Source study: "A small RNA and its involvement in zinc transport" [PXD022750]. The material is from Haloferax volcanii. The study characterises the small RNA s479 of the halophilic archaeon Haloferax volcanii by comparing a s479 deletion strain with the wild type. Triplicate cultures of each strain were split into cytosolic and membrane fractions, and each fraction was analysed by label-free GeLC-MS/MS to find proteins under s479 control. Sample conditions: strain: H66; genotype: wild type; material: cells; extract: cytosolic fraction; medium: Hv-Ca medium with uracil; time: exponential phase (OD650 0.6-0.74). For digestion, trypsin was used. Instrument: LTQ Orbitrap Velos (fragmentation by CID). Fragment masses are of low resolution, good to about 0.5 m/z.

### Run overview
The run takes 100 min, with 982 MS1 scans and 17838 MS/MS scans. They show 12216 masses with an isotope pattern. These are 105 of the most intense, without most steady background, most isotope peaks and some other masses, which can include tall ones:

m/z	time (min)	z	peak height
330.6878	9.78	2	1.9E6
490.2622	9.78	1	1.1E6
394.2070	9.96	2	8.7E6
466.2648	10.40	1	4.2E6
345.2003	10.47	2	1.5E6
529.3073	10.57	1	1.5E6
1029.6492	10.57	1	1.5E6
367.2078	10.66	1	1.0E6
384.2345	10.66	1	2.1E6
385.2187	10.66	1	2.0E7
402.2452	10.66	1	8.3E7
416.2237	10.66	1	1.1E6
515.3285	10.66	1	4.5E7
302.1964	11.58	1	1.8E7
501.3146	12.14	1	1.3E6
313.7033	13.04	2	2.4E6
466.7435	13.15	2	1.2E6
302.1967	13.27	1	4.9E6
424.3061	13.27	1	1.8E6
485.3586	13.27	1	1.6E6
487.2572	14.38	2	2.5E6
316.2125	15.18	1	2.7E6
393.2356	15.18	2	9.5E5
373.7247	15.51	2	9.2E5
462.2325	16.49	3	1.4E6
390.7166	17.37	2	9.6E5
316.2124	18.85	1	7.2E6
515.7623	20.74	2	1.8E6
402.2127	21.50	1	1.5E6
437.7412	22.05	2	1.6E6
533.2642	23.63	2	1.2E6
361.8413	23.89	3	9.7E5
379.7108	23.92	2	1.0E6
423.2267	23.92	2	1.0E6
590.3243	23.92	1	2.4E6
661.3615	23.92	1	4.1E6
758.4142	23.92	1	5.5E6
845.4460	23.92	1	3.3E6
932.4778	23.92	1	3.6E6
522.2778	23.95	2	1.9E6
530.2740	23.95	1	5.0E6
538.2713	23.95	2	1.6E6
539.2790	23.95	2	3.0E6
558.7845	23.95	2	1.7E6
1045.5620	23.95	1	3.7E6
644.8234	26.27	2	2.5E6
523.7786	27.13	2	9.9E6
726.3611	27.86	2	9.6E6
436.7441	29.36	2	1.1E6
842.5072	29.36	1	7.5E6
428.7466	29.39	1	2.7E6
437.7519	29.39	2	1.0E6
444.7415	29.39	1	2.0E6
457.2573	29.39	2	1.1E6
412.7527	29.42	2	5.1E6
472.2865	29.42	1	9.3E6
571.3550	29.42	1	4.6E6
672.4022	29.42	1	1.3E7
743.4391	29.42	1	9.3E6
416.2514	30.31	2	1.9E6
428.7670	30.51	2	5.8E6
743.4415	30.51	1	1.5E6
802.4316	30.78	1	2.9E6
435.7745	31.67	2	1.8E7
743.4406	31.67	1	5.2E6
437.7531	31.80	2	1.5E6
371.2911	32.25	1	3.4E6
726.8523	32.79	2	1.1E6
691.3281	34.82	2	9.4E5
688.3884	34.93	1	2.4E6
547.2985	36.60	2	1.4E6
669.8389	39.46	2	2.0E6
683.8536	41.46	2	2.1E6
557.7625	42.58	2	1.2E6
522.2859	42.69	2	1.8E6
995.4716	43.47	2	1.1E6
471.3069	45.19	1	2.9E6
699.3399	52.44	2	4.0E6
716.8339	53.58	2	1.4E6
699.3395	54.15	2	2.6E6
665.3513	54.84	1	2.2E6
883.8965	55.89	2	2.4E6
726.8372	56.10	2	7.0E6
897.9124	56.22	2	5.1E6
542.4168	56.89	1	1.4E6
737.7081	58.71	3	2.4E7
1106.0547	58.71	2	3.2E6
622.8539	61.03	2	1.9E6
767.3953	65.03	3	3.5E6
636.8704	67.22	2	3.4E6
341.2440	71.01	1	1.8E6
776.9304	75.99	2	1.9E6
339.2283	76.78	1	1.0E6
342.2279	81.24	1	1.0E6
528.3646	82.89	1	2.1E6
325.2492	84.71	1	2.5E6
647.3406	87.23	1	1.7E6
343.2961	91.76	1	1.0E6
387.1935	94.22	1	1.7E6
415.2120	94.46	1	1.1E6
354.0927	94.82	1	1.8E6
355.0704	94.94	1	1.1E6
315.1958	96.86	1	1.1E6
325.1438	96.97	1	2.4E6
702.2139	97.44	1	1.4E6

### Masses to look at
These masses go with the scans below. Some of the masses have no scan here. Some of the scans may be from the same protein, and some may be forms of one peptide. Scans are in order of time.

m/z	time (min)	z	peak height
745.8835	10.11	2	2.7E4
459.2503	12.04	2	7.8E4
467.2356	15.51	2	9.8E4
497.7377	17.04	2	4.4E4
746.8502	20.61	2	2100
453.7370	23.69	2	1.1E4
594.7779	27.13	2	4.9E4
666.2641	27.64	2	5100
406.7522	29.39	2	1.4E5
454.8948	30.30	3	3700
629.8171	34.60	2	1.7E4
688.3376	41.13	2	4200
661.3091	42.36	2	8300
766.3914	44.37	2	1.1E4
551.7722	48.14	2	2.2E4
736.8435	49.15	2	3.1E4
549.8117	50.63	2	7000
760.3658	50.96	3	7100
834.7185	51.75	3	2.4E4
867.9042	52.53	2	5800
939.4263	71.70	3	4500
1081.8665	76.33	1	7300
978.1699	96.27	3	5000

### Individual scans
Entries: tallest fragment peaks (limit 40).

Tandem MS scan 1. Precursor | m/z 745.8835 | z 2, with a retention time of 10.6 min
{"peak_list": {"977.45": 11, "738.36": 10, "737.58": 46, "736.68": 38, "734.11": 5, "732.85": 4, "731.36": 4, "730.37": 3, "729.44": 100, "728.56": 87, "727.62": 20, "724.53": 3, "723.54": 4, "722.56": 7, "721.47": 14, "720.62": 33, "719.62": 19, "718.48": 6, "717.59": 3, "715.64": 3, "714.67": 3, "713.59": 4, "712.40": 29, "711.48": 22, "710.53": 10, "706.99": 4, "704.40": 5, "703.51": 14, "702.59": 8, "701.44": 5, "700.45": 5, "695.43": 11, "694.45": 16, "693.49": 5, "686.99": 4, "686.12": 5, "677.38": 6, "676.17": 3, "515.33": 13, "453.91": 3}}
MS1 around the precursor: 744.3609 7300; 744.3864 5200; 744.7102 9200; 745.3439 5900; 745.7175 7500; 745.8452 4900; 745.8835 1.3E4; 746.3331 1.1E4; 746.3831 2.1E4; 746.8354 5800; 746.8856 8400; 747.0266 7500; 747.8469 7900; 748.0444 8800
Fragment matches: none
Matches: unknown

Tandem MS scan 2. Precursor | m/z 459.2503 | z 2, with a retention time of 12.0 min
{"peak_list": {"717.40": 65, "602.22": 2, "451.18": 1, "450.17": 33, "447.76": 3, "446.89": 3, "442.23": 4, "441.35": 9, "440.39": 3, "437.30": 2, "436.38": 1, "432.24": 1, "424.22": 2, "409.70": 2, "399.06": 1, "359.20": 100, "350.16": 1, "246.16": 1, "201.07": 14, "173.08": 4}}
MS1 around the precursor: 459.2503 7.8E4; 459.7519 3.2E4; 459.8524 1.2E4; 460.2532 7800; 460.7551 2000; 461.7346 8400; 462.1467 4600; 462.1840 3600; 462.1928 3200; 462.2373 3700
Fragment matches:
  359.20 y7 2+
  717.40 y7
  450.17 precursor-H2O 2+
  201.07 b2
  173.08 a2
  602.22 y6-H2O
  246.16 y2
Matches: {"VTPTSGEVK": "99%"}

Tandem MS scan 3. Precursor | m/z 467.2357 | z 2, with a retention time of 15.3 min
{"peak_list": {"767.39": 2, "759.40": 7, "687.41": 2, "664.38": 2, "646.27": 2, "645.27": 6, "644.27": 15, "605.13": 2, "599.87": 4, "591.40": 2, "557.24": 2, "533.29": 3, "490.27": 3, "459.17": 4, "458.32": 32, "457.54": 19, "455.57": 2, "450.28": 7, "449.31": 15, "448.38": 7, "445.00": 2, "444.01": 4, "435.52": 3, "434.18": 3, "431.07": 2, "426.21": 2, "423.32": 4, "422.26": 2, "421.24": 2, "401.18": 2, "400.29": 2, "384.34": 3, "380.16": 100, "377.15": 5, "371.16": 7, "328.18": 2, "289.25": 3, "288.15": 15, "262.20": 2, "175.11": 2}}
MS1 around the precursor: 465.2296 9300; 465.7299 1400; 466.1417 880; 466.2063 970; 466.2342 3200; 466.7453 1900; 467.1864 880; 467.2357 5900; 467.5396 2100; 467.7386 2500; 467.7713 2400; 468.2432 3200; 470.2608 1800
Fragment matches:
  458.32 precursor-H2O 2+
  644.27 a6
  759.40 b7
  377.15 y3
  444.01 b4
  490.27 y4
  557.24 b5
  591.40 y5
  175.11 y1
  262.20 y2
  426.21 b4-H2O
Matches: {"LNDTLDSR": "90%"}

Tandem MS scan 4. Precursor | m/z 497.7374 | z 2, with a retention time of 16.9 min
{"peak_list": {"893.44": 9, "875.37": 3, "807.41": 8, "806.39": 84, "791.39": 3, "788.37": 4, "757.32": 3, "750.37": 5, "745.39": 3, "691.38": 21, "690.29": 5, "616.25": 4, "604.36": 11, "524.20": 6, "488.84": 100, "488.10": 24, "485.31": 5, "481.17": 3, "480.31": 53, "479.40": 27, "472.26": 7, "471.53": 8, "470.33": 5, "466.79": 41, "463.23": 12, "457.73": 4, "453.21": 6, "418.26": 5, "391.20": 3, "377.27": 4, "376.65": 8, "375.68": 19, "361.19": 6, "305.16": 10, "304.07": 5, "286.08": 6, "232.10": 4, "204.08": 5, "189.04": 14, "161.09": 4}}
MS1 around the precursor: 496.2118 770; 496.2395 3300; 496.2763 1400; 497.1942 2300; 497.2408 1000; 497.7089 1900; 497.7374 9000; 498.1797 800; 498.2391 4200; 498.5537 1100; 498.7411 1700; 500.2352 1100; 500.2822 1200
Fragment matches:
  488.84 precursor-H2O 2+
  806.39 y8
  488.10 b5-H2O
  691.38 y7
  189.04 b2
  604.36 y6
  305.16 y3
  893.44 y9
  807.41 y8 iso1
  472.26 y5-NH3
  286.08 b3-H2O
  304.07 b3
  690.29 b7
  418.26 y4
  204.08 y2
  161.09 a2
  788.37 y8-H2O
  391.20 b4
  791.39 b8
  875.37 y9-H2O
Matches: {"TSDSDALTGK": "99%"}

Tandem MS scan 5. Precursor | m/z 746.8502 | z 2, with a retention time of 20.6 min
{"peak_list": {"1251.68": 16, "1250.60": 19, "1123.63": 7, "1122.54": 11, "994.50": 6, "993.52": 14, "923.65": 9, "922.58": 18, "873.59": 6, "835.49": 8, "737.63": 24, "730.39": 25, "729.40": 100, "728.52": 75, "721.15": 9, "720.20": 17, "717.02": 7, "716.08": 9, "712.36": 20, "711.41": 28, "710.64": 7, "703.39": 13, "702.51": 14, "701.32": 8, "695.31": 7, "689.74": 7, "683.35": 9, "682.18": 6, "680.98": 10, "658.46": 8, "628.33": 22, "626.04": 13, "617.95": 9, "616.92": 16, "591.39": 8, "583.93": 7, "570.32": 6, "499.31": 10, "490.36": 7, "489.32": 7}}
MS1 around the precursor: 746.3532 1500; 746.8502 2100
Fragment matches:
  737.63 precursor-H2O 2+
  1250.60 y11
  922.58 y8
  1251.68 y11 iso1
  616.92 y11-H2O 2+
  993.52 y9
  626.04 y11 2+
  1122.54 y10
  499.31 b4
  680.98 y12-H2O 2+
  923.65 y8 iso1
  835.49 y7
  591.39 y5
  689.74 y12 2+
  1123.63 y10 iso1
  490.36 y4
  994.50 y9 iso1
  873.59 a8
  570.32 b5
Matches: {"IQQEASDETEVSR as its M+1 isotope": "99%"}

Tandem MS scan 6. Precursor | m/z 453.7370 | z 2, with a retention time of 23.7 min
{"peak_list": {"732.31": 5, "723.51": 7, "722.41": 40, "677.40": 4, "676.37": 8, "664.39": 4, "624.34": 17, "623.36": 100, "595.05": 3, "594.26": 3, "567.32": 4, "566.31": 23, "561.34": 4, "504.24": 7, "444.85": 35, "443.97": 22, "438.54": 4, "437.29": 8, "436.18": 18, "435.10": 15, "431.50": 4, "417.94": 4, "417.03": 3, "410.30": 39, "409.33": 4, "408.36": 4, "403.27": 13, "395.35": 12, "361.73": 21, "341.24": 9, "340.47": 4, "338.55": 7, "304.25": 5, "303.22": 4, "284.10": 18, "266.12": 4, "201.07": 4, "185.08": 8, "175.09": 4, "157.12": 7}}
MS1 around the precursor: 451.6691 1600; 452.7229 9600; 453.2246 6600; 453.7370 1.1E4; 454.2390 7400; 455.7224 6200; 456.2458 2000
Fragment matches:
  623.36 y5
  722.41 y6
  410.30 y7 2+
  444.85 precursor-H2O 2+
  566.31 y4
  361.73 y6 2+
  284.10 b3
  624.34 y5 iso1
  403.27 y3
  341.24 b4
  185.08 b2
  723.51 y6 iso1
  504.24 b5
  732.31 b7
  304.25 y2
  266.12 b3-H2O
  567.32 y4 iso1
  175.09 y1
Matches: {"SPVGYVER": "99%"}

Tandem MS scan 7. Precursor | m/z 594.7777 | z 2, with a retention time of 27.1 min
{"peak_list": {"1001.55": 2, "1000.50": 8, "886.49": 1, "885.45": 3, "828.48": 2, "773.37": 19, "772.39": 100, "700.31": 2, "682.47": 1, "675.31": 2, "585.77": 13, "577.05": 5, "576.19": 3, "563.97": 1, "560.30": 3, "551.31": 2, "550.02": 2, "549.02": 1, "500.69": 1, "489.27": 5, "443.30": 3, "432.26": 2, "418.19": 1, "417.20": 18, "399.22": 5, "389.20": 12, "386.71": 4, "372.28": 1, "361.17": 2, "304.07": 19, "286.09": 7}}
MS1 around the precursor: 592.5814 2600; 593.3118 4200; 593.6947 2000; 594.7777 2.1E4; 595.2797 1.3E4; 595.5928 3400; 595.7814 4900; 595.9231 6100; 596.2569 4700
Fragment matches:
  772.39 y8
  304.07 b3
  773.37 y8 iso1
  417.20 b4
  585.77 precursor-H2O 2+
  389.20 a4
  1000.50 y10
  286.09 b3-H2O
  489.27 y5
  399.22 b4-H2O
  386.71 y8 2+
  443.30 y9 2+
  885.45 y9
  560.30 y6
  361.17 y3
  700.31 b7
  675.31 y7
  1001.55 y10 iso1
  828.48 b9
  432.26 y4
  418.19 b4 iso1
  886.49 y9 iso1
Matches: {"STDLPDAGAADR": "99%"}

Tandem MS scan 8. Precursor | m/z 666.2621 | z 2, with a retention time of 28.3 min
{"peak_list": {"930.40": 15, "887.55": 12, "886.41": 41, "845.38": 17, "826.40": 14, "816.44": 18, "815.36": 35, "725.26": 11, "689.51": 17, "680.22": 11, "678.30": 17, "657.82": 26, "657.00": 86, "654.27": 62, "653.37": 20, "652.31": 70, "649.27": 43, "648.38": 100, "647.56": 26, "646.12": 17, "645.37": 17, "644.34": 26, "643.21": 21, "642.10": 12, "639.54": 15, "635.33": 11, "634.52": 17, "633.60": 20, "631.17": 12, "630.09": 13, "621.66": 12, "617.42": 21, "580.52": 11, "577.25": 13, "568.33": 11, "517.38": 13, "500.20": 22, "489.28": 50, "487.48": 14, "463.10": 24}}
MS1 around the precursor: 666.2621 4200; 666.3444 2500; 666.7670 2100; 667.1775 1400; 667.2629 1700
Fragment matches:
  657.00 precursor-H2O 2+
  652.31 y5
  489.28 y4
  815.36 y6
  500.20 b5-NH3
  653.37 y5 iso1
  816.44 y6 iso1
  930.40 y7
  580.52 y9 2+
  680.22 b6
Matches: {"GDDNDYYDQAR": "90%"}

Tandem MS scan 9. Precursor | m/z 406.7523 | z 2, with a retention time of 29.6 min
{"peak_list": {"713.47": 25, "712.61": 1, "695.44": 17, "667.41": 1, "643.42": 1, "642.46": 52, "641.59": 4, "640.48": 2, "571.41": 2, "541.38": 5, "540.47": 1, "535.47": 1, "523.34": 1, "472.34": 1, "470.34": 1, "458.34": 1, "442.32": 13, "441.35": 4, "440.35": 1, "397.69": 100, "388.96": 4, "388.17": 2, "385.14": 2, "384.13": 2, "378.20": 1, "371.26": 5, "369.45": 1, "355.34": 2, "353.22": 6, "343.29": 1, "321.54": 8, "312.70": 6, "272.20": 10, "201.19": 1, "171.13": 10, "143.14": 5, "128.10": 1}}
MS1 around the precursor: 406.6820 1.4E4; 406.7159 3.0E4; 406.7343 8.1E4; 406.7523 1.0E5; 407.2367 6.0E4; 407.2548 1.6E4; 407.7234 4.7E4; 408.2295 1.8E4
Fragment matches: none
Matches: unidentified

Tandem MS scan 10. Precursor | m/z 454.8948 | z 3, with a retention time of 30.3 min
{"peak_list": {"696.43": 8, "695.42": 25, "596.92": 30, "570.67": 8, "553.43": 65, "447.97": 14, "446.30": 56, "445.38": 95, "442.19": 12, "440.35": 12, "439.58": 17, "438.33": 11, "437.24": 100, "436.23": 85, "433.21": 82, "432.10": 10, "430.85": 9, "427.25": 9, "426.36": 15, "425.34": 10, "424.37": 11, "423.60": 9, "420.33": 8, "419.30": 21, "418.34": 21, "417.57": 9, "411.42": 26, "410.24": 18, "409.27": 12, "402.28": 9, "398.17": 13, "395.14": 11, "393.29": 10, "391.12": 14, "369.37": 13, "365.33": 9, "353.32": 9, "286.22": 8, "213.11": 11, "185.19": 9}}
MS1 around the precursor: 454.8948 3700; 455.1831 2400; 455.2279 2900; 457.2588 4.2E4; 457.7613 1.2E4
Fragment matches: none
Matches: no confident match

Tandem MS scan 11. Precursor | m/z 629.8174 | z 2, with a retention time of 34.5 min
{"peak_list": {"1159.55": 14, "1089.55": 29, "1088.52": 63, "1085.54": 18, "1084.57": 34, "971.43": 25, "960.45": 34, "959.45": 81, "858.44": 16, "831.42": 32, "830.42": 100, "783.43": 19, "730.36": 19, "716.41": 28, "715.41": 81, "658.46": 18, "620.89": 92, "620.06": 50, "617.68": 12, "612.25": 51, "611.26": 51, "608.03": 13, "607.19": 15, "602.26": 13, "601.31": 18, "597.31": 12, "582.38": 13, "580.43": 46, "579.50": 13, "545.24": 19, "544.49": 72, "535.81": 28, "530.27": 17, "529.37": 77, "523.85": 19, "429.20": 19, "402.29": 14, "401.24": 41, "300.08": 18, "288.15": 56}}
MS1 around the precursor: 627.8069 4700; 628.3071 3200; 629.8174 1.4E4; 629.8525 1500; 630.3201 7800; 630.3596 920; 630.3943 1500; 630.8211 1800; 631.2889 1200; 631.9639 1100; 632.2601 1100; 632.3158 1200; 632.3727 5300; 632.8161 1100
Fragment matches:
  830.42 y7
  620.89 precursor-H2O 2+
  715.41 y6
  959.45 y8
  529.37 y4
  1088.52 y9
  288.15 y2
  580.43 y10 2+
  401.24 y3
  960.45 y8 iso1
  1084.57 b10
  831.42 y7 iso1
  1089.55 y9 iso1
  535.81 y9-H2O 2+
  716.41 y6 iso1
  971.43 b9
  429.20 b4
  730.36 b7
  300.08 b3
  658.46 y5
  601.31 b6
  1085.54 b10 iso1
  530.27 y4 iso1
  858.44 b8
  402.29 y3 iso1
  1159.55 y10
Matches: {"VAEEDGEQILR": "99%"}

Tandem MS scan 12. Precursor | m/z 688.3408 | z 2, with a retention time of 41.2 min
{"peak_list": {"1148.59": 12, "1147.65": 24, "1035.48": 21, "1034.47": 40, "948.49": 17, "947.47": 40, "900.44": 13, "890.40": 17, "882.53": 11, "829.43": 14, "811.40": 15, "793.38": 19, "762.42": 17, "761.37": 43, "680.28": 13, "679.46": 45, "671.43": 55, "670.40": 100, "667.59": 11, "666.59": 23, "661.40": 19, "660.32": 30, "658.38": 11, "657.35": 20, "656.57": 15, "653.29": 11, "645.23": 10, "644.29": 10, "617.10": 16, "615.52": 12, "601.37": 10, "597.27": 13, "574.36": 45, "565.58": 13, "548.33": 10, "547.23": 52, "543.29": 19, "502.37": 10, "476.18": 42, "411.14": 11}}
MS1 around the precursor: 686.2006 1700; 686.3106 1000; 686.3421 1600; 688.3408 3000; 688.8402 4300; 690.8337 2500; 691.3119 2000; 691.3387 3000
Fragment matches:
  547.23 y5
  574.36 y11 2+
  679.46 precursor-H2O 2+
  761.37 y7
  476.18 y4
  1034.47 y10
  947.47 y9
  660.32 y6
  1147.65 y11
  1035.48 y10 iso1
  890.40 y8
  762.42 y7 iso1
  948.49 y9 iso1
  811.40 b8-H2O
  829.43 b8
  597.27 b6-H2O
  900.44 b9
  1148.59 y11 iso1
  882.53 b9-H2O
  411.14 b4-H2O
  548.33 y5 iso1
Matches: {"EVLSGETLADADR": "99%"}

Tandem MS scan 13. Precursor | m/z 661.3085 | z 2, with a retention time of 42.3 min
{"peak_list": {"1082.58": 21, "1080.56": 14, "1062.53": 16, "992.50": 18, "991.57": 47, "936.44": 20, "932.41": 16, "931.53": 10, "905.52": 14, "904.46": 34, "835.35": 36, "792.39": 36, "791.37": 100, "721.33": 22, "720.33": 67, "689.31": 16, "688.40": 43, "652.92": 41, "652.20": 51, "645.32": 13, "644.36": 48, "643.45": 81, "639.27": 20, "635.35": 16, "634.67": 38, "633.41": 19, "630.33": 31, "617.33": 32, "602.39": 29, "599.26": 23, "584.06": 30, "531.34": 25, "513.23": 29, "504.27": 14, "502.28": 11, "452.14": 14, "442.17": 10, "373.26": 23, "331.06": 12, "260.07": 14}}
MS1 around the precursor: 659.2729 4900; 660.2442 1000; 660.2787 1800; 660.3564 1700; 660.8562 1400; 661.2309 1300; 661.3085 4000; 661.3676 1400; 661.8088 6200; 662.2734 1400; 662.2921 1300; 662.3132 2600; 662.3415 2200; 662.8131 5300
Fragment matches:
  791.37 y7
  720.33 y6
  652.20 precursor-H2O 2+
  991.57 y9
  792.39 y7 iso1
  904.46 y8
  513.23 b6-H2O
  602.39 b7
  531.34 b6
  373.26 y3-H2O
  721.33 y6 iso1
  633.41 y5
  992.50 y9 iso1
  1062.53 y10
  905.52 y8 iso1
  504.27 y4
  260.07 b3
  331.06 b4
  931.53 b10
Matches: {"SGDASLASELEDK": "99%"}

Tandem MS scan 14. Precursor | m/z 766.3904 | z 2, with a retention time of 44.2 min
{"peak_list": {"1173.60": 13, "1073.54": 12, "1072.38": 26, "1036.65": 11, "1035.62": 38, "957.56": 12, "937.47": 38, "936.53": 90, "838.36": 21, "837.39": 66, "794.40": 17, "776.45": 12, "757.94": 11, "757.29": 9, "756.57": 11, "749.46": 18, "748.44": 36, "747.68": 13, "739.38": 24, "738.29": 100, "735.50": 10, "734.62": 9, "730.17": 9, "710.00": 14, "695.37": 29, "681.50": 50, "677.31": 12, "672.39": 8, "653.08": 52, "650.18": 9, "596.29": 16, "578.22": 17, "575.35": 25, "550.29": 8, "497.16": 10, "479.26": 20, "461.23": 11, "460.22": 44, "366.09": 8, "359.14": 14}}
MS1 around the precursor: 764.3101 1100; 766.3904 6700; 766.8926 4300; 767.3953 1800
Fragment matches:
  738.29 y6
  936.53 y8
  837.39 y7
  653.08 y12 2+
  681.50 y13 2+
  460.22 y4
  1035.62 y9
  937.47 y8 iso1
  695.37 b8
  1072.38 b11
  575.35 y5
  739.38 y6 iso1
  838.36 y7 iso1
  479.26 b6-H2O
  794.40 b9
  578.22 b7-H2O
  596.29 b7
  710.00 y14 2+
  359.14 y3
  1173.60 b12
  957.56 b10
  776.45 b9-H2O
  1073.54 b11 iso1
  677.31 b8-H2O
  1036.65 y9 iso1
  461.23 y4 iso1
  497.16 b6
  757.29 precursor-H2O 2+
Matches: {"LGGPGDVVVYDTPSR": "99%"}

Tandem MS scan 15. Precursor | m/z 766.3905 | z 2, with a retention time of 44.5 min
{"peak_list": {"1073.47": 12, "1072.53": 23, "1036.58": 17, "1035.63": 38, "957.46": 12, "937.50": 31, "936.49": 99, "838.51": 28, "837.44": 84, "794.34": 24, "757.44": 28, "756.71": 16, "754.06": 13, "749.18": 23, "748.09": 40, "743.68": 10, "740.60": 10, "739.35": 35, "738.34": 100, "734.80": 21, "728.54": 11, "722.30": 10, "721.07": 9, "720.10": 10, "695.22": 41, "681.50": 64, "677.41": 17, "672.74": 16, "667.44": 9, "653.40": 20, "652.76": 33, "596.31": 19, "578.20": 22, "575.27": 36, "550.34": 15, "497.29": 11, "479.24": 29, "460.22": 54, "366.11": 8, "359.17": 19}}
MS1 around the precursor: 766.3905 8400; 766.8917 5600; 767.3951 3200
The same precursor as scan 14 and at about the same time. The peaks in common include scan 14's y4, y5, y6, y7, y8, y9, y12 2+ and y13 2+.
Fragment matches:
  738.34 y6
  936.49 y8
  837.44 y7
  681.50 y13 2+
  460.22 y4
  695.22 b8
  1035.63 y9
  575.27 y5
  739.35 y6 iso1
  652.76 y12 2+
  937.50 y8 iso1
  479.24 b6-H2O
  838.51 y7 iso1
  757.44 precursor-H2O 2+
  794.34 b9
  1072.53 b11
  578.20 b7-H2O
  596.31 b7
  359.17 y3
  1036.58 y9 iso1
  677.41 b8-H2O
  957.46 b10
  1073.47 b11 iso1
  497.29 b6
Matches: {"LGGPGDVVVYDTPSR": "99%"}

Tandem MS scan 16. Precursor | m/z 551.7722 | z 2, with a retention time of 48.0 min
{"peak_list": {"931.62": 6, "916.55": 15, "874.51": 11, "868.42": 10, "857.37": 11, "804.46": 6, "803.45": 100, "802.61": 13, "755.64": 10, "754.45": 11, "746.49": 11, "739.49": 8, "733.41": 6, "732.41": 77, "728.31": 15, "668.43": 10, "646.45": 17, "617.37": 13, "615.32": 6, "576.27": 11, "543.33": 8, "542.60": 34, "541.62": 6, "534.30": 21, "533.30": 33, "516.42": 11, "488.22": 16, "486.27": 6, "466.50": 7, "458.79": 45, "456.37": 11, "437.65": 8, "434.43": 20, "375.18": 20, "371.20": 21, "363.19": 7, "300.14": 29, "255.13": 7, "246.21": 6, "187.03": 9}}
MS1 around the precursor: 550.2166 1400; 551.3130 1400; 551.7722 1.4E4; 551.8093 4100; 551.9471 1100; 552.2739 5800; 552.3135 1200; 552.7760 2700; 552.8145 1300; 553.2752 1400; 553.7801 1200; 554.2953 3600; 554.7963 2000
Fragment matches:
  803.45 y7
  732.41 y6
  458.79 y8 2+
  542.60 precursor-H2O 2+
  300.14 b3
  371.20 b4
  375.18 y3
  488.22 y4
  916.55 y8
  728.31 b7
  617.37 y5
  857.37 b8
  187.03 b2
  246.21 y2
  615.32 b6
  804.46 y7 iso1
  733.41 y6 iso1
  486.27 b5
Matches: {"DALADELEAR": "99%"}

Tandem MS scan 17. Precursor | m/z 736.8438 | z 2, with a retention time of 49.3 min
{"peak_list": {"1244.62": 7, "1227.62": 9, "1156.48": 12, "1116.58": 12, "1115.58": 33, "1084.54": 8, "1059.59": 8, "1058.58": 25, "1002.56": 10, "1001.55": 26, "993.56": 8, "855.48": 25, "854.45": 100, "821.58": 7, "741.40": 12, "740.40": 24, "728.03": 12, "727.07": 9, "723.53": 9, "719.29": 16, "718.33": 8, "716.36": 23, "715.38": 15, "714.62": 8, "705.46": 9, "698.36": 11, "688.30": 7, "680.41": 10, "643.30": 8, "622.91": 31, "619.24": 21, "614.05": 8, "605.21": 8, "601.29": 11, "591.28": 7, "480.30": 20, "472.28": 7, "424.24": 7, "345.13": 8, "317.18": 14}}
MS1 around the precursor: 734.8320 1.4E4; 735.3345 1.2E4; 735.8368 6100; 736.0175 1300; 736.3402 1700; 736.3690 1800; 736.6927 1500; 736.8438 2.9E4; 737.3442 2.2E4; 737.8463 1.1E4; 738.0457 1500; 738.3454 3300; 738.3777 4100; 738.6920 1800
Fragment matches:
  854.45 y7
  1115.58 y10
  622.91 y11 2+
  1001.55 y8
  1058.58 y9
  855.48 y7 iso1
  740.40 y6
  716.36 b7-NH3
  619.24 b6
  480.30 y4
  715.38 b7-H2O
  317.18 y3
  1116.58 y10 iso1
  741.40 y6 iso1
  1156.48 b10
  728.03 precursor-H2O 2+
  601.29 b6-H2O
  680.41 y12 2+
  1002.56 y8 iso1
  1227.62 b11 or y11-NH3
  643.30 y5
  1059.59 y9 iso1
  993.56 b9
  614.05 y11-H2O 2+
  472.28 b5
  1244.62 y11
  591.28 a6
Matches: {"LDEGGFNPYYAAR": "99%"}

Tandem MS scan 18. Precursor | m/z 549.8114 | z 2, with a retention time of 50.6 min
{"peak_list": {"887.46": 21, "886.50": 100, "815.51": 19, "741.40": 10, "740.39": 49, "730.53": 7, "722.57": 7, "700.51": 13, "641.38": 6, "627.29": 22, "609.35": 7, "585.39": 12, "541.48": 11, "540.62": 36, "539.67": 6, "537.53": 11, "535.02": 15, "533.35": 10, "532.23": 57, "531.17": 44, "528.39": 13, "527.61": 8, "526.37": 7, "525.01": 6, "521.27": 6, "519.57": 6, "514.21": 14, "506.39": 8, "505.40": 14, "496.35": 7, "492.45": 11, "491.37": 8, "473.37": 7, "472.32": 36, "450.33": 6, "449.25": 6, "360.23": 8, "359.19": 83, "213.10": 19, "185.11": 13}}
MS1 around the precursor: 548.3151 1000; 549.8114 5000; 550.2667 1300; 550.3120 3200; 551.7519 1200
Fragment matches:
  886.50 y8
  359.19 y3
  740.39 b7
  472.32 y4
  540.62 precursor-H2O 2+
  627.29 b6
  887.46 y8 iso1
  213.10 b2
  815.51 y7
  514.21 b5
  700.51 y6
  185.11 a2
  585.39 y5
  741.40 b7 iso1
  360.23 y3 iso1
  609.35 b6-H2O
  496.35 b5-H2O
  473.37 y4 iso1
Matches: {"LVADDLLPSR": "99%"}

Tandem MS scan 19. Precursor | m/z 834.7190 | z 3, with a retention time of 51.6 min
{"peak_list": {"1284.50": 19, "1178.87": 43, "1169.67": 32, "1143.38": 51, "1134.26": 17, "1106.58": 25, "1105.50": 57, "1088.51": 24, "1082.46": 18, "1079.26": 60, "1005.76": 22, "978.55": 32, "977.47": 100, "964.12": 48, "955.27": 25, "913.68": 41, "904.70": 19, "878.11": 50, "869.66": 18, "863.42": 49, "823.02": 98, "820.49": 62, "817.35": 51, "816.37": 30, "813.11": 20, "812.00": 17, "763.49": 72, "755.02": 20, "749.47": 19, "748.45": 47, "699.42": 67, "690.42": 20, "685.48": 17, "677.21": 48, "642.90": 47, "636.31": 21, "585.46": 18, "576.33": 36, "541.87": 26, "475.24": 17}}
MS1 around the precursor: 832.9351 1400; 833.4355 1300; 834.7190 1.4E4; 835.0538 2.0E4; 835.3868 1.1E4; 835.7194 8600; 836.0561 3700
Fragment matches: none
Matches: no peptide assigned

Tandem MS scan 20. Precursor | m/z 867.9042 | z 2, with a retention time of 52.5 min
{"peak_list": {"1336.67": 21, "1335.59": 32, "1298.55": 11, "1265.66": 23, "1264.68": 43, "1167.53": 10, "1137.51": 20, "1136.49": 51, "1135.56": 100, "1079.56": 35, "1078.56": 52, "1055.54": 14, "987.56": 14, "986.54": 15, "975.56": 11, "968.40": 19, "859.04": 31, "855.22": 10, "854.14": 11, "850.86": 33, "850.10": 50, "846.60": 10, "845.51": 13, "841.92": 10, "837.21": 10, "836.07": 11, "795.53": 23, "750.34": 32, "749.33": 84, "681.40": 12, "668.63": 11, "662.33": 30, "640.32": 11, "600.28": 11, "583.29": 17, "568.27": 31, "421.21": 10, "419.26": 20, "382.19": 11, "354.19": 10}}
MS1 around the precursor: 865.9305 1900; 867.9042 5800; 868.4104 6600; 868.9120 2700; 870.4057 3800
Fragment matches:
  1135.56 y10
  1078.56 y9
  1136.49 y10 iso1
  1264.68 y11
  1079.56 y9 iso1
  1335.59 y12
  859.04 precursor-H2O 2+
  568.27 y4
  1265.66 y11 iso1
  795.53 y6
  1336.67 y12 iso1
  583.29 b6-NH3
  681.40 y5
  600.28 b6
  382.19 b4-H2O
  640.32 b7-NH3
  668.63 y12 2+
  1167.53 b12
  421.21 y3
Matches: {"EGNVAEGPGENIFM(ox)VR": "90%"}

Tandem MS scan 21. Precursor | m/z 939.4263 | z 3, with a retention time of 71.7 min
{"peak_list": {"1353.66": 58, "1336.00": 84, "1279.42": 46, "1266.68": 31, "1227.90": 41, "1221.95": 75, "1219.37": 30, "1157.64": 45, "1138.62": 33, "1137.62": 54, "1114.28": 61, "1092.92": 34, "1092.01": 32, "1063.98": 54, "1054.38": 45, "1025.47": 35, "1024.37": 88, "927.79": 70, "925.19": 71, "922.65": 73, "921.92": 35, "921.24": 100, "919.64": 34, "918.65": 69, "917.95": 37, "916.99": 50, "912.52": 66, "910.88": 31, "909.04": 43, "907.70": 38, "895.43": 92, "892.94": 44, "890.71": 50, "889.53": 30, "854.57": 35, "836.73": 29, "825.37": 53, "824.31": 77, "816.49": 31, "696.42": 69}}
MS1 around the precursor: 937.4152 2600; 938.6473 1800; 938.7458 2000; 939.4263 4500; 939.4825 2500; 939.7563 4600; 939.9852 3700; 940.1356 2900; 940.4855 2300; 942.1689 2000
Fragment matches:
  1221.95 b23 2+
  1114.28 b20 2+
  1063.98 y20 2+
  1279.42 b24 2+
  1157.64 b21 2+
  1266.68 b11
Matches: {"KM(ox)NVSDDVDFVELAEM(ox)ADNASGADIK": "90%"}

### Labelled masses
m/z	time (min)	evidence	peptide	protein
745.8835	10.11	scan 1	no label	-
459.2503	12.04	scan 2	VTPTSGEVK	NfeD family protein (A0A558G7S6)
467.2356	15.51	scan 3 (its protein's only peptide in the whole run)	LNDTLDSR	Uncharacterized protein (A0A8T5C0Z5) (rests on one peptide)
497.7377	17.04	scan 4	TSDSDALTGK	NfeD family protein (A0A558G7S6)
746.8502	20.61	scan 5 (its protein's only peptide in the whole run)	IQQEASDETEVSR as its M+1 isotope	pan1 (rests on one peptide)
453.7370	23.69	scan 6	SPVGYVER	APC family permease (A0A6C0US12)
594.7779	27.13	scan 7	STDLPDAGAADR	MFS transporter (A0A558GBS4)
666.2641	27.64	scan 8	GDDNDYYDQAR	Signal peptidase I (A0A558G999)
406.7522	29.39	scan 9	no label	-
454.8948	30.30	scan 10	no label	-
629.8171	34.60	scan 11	VAEEDGEQILR	ABC transporter ATP-binding protein (A0A6C0UPL9)
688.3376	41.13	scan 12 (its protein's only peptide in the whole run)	EVLSGETLADADR	gch3 (rests on one peptide)
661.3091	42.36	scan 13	SGDASLASELEDK	ABC transporter ATP-binding protein (A0A6C0UPL9)
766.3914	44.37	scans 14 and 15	LGGPGDVVVYDTPSR	Signal peptidase I (A0A558G999)
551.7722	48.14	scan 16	DALADELEAR	Phosphoribosyltransferase domain-containing protein (A0A558GCD5)
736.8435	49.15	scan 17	LDEGGFNPYYAAR	NfeD family protein (A0A558G7S6)
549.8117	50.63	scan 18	LVADDLLPSR	APC family permease (A0A6C0US12)
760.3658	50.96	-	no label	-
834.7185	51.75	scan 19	no label	-
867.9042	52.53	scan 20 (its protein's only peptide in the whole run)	EGNVAEGPGENIFM(ox)VR	ilvE (rests on one peptide)
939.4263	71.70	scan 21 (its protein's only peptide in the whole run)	KM(ox)NVSDDVDFVELAEM(ox)ADNASGADIK	pan1 (rests on one peptide)
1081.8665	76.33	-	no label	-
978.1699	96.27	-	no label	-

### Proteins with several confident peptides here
- Scans 2, 4 and 17: 3 peptides of NfeD family protein (FQA18_15300, A0A558G7S6). These scans cover residues 96-105 and 113-134 of its 200 residues.
- Scans 5 and 21: 2 peptides of Proteasome-activating nucleotidase 1 (pan1, D4GUJ7). These scans cover residues 336-361 and 391-403 of its 406 residues.
- Scans 6 and 18: 2 peptides of APC family permease (FQA18_12725, A0A6C0US12). These scans cover residues 68-75 and 302-311 of its 439 residues.
- Scans 8, 14 and 15: 2 peptides of Signal peptidase I (FQA18_12445, A0A558G999). These scans cover residues 88-102 and 153-163 of its 196 residues.
- Scans 11 and 13: 2 peptides of ABC transporter ATP-binding protein (FQA18_08510, A0A6C0UPL9). These scans cover residues 13-23 and 277-289 of its 302 residues.